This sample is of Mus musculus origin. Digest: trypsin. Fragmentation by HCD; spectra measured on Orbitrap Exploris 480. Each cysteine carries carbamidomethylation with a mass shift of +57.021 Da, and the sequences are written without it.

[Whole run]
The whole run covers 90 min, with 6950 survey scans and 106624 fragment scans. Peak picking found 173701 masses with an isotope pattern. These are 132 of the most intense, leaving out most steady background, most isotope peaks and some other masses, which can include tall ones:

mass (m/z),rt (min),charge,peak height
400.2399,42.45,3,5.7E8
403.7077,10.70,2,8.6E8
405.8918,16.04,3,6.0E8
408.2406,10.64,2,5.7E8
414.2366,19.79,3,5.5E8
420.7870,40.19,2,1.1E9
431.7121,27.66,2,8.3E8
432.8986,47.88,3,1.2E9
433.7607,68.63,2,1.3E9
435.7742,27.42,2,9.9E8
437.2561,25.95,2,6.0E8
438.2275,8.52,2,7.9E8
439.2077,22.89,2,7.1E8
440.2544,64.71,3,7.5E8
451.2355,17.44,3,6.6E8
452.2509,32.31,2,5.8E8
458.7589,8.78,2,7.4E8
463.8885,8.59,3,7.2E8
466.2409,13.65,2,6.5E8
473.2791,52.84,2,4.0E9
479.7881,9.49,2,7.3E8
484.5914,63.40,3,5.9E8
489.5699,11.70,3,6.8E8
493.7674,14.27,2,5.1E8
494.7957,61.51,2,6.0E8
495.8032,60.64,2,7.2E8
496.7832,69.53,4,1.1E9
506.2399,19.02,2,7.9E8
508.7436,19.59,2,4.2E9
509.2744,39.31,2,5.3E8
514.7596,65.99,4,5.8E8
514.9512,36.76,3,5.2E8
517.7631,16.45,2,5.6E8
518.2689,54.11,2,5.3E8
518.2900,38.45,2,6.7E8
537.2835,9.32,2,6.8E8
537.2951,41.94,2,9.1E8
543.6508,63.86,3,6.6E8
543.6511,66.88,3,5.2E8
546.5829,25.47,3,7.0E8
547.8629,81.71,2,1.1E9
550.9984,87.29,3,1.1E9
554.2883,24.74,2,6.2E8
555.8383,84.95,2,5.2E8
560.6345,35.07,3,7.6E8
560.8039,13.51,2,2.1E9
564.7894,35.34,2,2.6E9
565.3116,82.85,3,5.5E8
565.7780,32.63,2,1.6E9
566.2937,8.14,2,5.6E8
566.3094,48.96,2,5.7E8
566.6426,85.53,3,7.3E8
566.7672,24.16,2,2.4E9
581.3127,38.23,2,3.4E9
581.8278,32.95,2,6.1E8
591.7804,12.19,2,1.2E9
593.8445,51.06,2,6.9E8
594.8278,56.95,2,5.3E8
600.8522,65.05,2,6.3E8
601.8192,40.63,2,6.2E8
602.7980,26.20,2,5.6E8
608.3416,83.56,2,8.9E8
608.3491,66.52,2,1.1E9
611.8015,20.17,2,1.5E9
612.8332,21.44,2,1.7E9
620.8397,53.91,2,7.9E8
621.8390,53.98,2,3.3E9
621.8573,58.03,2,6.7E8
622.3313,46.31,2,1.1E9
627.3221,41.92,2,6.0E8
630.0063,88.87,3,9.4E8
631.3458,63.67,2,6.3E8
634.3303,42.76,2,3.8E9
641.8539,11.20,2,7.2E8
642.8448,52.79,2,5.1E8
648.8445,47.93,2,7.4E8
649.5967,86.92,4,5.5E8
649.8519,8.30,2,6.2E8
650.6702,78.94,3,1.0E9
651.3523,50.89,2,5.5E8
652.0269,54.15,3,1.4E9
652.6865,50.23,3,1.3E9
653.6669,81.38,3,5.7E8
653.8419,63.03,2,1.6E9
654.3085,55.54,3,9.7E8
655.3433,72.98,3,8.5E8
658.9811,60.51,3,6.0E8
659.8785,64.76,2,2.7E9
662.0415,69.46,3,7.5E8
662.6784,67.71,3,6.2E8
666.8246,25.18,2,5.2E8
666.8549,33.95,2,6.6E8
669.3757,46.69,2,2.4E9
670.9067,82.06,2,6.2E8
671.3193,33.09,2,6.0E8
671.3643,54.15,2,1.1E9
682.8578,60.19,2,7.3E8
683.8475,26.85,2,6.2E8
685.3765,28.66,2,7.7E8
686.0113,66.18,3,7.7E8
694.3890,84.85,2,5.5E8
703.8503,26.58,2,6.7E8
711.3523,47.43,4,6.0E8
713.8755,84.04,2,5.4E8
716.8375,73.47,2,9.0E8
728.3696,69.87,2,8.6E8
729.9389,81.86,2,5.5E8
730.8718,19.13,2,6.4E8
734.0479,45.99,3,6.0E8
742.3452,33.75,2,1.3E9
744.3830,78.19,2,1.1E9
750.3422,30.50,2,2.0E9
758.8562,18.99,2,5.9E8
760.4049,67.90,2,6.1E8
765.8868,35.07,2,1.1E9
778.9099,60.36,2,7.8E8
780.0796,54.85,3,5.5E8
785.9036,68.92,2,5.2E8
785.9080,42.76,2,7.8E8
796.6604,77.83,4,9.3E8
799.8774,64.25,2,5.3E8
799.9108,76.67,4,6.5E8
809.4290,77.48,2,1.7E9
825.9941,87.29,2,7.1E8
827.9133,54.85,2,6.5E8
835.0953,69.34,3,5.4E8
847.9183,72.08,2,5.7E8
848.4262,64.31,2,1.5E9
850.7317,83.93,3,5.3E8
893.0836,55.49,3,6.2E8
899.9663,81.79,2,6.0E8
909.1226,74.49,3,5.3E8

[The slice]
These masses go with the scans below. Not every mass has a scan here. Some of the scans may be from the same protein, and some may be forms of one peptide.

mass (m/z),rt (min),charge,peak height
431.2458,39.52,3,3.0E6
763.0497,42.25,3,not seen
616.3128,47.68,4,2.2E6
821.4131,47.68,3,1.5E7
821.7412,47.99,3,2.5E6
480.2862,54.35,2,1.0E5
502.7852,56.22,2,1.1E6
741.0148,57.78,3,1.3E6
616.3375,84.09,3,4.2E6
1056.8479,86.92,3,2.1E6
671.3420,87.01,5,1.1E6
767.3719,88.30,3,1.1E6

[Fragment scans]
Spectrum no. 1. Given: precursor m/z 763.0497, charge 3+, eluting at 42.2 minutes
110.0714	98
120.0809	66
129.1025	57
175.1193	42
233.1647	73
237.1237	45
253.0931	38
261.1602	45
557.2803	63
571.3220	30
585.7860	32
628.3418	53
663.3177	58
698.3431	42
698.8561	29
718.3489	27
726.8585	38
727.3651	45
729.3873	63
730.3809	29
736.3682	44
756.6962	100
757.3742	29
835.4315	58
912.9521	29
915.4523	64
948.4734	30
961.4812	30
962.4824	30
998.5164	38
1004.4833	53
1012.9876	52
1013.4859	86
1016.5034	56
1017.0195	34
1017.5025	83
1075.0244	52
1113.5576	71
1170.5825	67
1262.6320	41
Possible identities: none found

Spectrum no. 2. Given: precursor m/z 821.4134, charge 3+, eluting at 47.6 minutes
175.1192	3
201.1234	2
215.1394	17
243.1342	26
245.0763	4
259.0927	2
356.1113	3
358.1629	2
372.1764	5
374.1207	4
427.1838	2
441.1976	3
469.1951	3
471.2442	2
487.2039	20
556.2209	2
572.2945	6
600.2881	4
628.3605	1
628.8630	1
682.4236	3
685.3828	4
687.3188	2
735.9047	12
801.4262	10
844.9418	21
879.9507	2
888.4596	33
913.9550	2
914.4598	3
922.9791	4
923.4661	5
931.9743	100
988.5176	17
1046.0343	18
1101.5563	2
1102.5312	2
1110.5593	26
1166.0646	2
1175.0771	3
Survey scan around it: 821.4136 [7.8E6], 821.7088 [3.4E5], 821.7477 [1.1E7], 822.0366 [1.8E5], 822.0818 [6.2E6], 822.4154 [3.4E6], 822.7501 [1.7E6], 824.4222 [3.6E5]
Possible identities:
1. LEEDISSSMTNSTAASRPPVTLR - very strong, 99%
Peaks accounted for: 931.97 y18++, 888.46 y17++, 243.13 b2, 1110.56 y21++, 844.94 y16++, 487.20 b4, 1046.03 y20++, 215.14 a2, 988.52 y19++, 735.90 y14++, 801.43 y15++, 572.29 a5, 923.47 y18-NH3++, 372.18 b3, 374.12 int(EED), 600.29 b5, 245.08 int(ED), 685.38 y13++, 1175.08 y22++, 469.20 b4-H2O, 682.42 y6, 356.11 int(EED-H2O), 175.12 y1, 1101.56 y21-H2O++, 358.16 int(EDI), 259.09 int(EE), 1166.06 y22-H2O++, 879.95 y17-NH3++, 687.32 b6, 201.12 int(IS), 628.86 y12++ isotope, 628.36 y12++

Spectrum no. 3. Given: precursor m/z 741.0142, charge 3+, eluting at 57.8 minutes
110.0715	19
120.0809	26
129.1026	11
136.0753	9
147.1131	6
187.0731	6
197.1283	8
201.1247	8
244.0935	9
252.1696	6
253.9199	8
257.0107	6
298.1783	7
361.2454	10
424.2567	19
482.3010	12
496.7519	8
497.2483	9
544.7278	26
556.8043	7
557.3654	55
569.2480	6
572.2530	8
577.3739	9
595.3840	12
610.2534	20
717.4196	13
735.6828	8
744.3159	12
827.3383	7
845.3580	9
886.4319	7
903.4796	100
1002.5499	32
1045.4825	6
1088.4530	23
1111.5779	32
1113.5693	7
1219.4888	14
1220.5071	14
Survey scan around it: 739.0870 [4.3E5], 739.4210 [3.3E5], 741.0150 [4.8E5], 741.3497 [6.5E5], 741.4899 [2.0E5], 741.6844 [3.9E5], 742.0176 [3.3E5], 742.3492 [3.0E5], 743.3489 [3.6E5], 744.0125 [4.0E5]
Possible identities:
1. LCHDAFTENMVGESQLLEK - strong, 90%
Peaks accounted for: 903.48 y8, 1002.55 y9, 120.08 imm. F, 544.73 b9++, 1088.45 b9, 610.25 b10++, 110.07 imm. H, 1219.49 b10, 717.42 y6, 744.32 b6, 129.10 y1-H2O, 845.36 b7, 244.09 int(EN), 187.07 int(DA), 147.11 y1

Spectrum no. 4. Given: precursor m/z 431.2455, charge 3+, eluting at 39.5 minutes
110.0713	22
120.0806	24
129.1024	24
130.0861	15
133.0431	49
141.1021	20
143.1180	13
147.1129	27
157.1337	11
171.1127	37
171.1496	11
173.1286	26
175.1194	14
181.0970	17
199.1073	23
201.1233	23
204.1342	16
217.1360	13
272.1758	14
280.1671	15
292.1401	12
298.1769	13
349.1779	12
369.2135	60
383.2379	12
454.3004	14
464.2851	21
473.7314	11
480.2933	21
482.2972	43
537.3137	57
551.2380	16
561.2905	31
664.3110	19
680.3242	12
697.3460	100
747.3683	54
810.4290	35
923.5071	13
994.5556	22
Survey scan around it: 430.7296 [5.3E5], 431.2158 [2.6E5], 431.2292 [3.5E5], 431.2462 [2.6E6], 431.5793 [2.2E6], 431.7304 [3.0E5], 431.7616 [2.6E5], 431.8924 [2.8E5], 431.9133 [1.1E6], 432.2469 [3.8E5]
Possible identities:
1. PTVALLCGPHVK - very strong, 99%
Peaks accounted for: 697.35 y6, 369.21 b4, 537.31 y5, 133.04 imm. C(cam), 482.30 b5, 171.11 a2, 810.43 y7, 147.11 y1, 173.13 int(TV-CO), 129.10 y1-H2O, 199.11 b2, 201.12 int(TV), 110.07 imm. H, 994.56 y9, 464.29 b5-H2O, 480.29 y4, 181.10 b2-H2O, 280.17 b3-H2O, 130.09 y1-NH3, 454.30 a5, 923.51 y8, 298.18 b3, 349.18 y6++, 292.14 int(GPH), 680.32 y6-NH3, 383.24 y3

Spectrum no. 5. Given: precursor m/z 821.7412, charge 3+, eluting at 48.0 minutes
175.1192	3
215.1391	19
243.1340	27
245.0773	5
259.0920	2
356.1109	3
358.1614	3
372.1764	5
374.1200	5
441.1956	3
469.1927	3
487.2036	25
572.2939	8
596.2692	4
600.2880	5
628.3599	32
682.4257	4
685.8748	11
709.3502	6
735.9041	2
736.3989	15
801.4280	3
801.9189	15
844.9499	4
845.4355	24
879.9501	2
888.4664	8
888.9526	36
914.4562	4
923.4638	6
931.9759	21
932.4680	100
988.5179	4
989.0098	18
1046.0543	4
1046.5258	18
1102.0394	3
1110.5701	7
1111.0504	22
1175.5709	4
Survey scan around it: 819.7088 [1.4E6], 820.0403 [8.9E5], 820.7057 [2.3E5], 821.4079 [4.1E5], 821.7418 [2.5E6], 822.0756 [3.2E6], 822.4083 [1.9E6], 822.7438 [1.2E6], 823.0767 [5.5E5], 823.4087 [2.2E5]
Against scan 2, the neutral mass is about 0.98 Da heavier. Recurring here: scan 2's b2, b3, b4, b5, y1, y6 and y12++. Moved by the same mass, divided by the ion's charge: scan 2's y13++ to 685.87, y14++ to 736.40, y15++ to 801.92, y16++ to 845.44, y17++ to 888.95.
Possible identities:
1. LEEDISSSMTN[Deamidated]STAASRPPVTLR - very strong, 98%
Peaks accounted for: 932.47 y18++, 888.95 y17++, 628.36 y12++, 243.13 b2, 487.20 b4, 845.44 y16++, 1111.05 y21++, 215.14 a2, 989.01 y19++, 1046.53 y20++, 736.40 y14++, 801.92 y15++, 685.87 y13++, 572.29 a5, 923.46 y18-H2O++, 374.12 int(EED), 600.29 b5, 372.18 b3, 245.08 int(ED), 682.43 y6, 1175.57 y22++, 469.19 b4-H2O, 1102.04 y21-H2O++, 175.12 y1, 356.11 int(EED-H2O), 358.16 int(EDI), 259.09 int(EE), 879.95 y17-H2O++

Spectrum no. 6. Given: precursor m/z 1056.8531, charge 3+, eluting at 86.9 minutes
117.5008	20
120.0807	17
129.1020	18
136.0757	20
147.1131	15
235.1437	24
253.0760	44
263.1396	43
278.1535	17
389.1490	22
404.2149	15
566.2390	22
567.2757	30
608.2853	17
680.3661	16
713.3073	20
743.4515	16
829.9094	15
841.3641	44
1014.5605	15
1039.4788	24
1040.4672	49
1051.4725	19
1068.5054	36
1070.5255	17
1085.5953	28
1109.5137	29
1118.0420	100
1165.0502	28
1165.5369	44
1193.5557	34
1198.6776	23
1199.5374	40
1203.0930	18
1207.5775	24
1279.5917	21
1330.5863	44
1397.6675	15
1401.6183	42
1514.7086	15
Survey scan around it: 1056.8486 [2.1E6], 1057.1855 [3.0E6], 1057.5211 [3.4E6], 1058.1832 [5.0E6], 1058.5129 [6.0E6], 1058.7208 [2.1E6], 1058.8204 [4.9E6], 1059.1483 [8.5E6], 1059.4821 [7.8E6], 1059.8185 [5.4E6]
Possible identities:
1. VYLCDIGIPQQVFQEVGINYHSPFGCK - weak, 60%
Peaks accounted for: 1118.04 y19++, 263.14 b2, 235.14 a2, 389.15 int(LCD), 1279.59 y11, 136.08 imm. Y, 1203.09 y21++, 129.10 y1-H2O, 120.08 imm. F, 608.29 y5, 147.11 y1

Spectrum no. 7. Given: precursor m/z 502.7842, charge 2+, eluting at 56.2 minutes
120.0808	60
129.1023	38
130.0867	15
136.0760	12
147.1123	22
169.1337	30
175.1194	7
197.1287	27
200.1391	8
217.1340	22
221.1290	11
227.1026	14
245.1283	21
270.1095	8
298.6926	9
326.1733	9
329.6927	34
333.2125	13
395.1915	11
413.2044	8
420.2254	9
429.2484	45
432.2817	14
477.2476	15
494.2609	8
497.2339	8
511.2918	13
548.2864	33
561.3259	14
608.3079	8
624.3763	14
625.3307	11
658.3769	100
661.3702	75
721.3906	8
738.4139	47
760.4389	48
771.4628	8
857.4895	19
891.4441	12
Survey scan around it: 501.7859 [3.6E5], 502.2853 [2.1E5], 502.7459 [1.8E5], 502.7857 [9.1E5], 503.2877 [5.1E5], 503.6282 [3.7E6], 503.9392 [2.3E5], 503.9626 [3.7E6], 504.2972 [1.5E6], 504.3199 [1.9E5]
Possible identities:
1. FPVLAGCLK - very strong, 99%
Peaks accounted for: 661.37 y6, 120.08 imm. F, 760.44 y7, 429.25 y8++, 129.10 y1-H2O, 548.29 y5, 169.13 int(PV-CO), 197.13 int(PV), 217.13 a2, 147.11 y1, 245.13 b2, 857.49 y8, 130.09 y1-NH3, 477.25 y4, 420.23 y3
Likely also present: LKGPDINLPEVSVK [z=3] - 333.21 y3, 432.28 y4, 561.33 y5, 658.38 y6, 738.41 b7, 771.46 y7

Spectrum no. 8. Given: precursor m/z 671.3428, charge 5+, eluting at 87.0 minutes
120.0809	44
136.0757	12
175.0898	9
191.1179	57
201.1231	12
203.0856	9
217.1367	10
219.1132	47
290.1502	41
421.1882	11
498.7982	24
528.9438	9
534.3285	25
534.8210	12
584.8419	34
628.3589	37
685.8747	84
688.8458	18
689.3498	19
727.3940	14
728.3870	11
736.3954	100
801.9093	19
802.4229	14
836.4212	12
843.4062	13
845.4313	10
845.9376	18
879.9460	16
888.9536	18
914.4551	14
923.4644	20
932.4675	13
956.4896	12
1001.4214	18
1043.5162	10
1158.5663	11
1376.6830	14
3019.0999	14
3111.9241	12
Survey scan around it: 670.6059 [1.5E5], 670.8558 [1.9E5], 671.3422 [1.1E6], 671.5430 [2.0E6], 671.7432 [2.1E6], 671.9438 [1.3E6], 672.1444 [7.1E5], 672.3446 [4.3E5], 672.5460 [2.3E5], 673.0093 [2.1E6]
Relative to scan 5, this peptide measures about 889.48 Da heavier. Shared peaks include that scan's y12++, y13++, y14++, y15++, y16++, y17++ and y18++. Moved by the same mass: scan 5's b4 to 1376.68 (b12 here).
Possible identities:
1. AFAMIIDKLEEDISSSMTN[Deamidated]STAASRPPVTLR - strong, 90%
Peaks accounted for: 736.40 y14++, 685.87 y13++, 191.12 a2, 219.11 b2, 120.08 imm. F, 290.15 b3, 628.36 y12++, 584.84 y11++, 534.33 y10++, 498.80 y9++, 923.46 y18-H2O++, 801.91 y15++, 689.35 b12++ isotope, 688.85 b12++, 888.95 y17++, 845.94 y16++ isotope, 879.95 y17-H2O++, 1376.68 b12, 727.39 y14-H2O++, 932.47 y18++, 201.12 int(IS), 836.42 y16-H2O++, 421.19 b4, 845.43 y16++, 203.09 int(AM), 175.09 int(AM-CO)

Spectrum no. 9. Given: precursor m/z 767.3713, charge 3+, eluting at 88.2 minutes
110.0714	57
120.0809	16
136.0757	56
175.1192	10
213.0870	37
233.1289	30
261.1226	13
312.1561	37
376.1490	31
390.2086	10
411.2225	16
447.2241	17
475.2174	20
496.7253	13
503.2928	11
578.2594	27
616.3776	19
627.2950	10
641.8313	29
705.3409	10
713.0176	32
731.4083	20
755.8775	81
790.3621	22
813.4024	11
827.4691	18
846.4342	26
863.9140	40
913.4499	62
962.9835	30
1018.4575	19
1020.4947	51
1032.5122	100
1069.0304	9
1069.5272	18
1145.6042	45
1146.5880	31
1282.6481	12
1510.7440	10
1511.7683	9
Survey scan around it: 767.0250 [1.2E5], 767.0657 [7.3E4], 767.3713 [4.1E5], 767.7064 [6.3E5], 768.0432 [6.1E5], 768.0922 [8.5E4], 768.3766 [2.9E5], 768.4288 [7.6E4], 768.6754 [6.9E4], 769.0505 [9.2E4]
Possible identities:
1. YPDVVTDPMHIWDDIITNR - very strong, 99%
Peaks accounted for: 1032.51 y8, 755.88 y12++, 913.45 y15++, 110.07 imm. H, 136.08 imm. Y, 1020.49 y17++, 1145.60 y9, 863.91 y14++, 213.09 int(PD), 312.16 int(PDV), 713.02 y18+++, 376.15 b3, 962.98 y16++, 233.13 a2, 641.83 y10++, 578.26 b10++, 846.43 y7, 790.36 b7, 731.41 y6, 475.22 b4, 616.38 y5, 1018.46 b9, 1069.53 y18++ isotope, 447.22 a4, 411.22 int(PDVV), 261.12 b2, 1282.65 y10, 503.29 y4, 813.40 y13++, 175.12 y1, 390.21 y3, 627.30 int(PDVVTD), 1510.74 y12, 1069.03 y18++

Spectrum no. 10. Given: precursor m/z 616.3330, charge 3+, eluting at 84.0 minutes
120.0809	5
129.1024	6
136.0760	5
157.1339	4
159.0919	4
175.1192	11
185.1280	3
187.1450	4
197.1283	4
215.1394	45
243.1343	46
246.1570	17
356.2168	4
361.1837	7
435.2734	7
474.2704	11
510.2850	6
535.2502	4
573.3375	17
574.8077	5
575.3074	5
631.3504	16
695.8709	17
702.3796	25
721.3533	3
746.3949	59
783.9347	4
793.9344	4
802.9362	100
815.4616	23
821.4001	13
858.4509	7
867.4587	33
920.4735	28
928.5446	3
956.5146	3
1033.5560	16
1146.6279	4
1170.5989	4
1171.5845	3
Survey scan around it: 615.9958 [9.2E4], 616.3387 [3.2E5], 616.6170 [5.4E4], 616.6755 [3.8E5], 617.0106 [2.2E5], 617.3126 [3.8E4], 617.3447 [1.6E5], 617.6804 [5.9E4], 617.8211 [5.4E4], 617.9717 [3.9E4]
Possible identities:
1. LELTELEAIREDFLR - strong, 90%
Peaks accounted for: 802.94 y13++, 746.39 y12++, 243.13 b2, 215.14 a2, 867.46 y14++, 695.87 y11++, 631.35 y10++, 175.12 y1, 435.27 y3, 858.45 y14-H2O++, 510.29 y8++, 120.08 imm. F, 575.31 y9++ isotope, 574.81 y9++, 793.93 y13-H2O++, 356.22 b3, 157.13 int(AI-CO), 185.13 int(AI)

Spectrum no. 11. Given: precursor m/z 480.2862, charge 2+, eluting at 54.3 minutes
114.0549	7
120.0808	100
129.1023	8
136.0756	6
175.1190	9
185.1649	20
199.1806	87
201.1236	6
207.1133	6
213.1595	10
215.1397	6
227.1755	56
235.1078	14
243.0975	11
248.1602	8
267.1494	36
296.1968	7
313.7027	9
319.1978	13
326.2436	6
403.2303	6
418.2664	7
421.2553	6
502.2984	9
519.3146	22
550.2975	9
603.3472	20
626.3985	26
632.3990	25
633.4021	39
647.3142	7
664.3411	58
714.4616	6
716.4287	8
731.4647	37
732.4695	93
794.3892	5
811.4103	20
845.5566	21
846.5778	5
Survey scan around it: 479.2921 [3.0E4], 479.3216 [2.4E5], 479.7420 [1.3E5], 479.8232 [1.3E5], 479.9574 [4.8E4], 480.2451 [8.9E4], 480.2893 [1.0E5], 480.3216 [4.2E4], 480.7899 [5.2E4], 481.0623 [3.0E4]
Possible identities:
1. YAVPLAGLR - strong, 90%
Peaks accounted for: 626.40 y6, 235.11 b2, 175.12 y1, 313.70 y6++, 207.11 a2, 136.08 imm. Y
Likely also present: LLVITVATK [z=2] - 227.18 b2, 248.16 y2, 319.20 y3, 326.24 b3, 418.27 y4, 519.31 y5, 632.40 y6, 731.46 y7

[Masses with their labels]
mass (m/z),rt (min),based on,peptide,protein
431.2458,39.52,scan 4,PTVALLCGPHVK,Edc3
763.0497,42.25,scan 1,unassigned,-
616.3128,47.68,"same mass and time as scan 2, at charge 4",LEEDISSSMTNSTAASRPPVTLR,Pcbp2
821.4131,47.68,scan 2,LEEDISSSMTNSTAASRPPVTLR,Pcbp2
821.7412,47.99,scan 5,LEEDISSSMTN[Deamidated]STAASRPPVTLR,Pcbp2
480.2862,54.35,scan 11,YAVPLAGLR,Prkdc
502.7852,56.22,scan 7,FPVLAGCLK,Prkdc
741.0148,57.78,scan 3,LCHDAFTENMVGESQLLEK,Prkdc
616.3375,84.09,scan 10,LELTELEAIREDFLR,Tbc1d2b
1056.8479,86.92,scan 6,VYLCDIGIPQQVFQEVGINYHSPFGCK (uncertain),"Edc3, if the peptide is right"
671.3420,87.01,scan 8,AFAMIIDKLEEDISSSMTN[Deamidated]STAASRPPVTLR,Pcbp2
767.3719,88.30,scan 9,YPDVVTDPMHIWDDIITNR,Prkdc

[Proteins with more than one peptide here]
- Scans 2, 5 and 8: 2 peptides of Poly(rC)-binding protein 2 (Pcbp2, Q61990). These scans cover residues 71-101 of its 362 residues.
- Scans 3, 7, 9 and 11: 4 peptides of DNA-dependent protein kinase catalytic subunit (Prkdc, P97313). These scans cover residues 217-225, 265-273, 1915-1933 and 3169-3187 of its 4128 residues.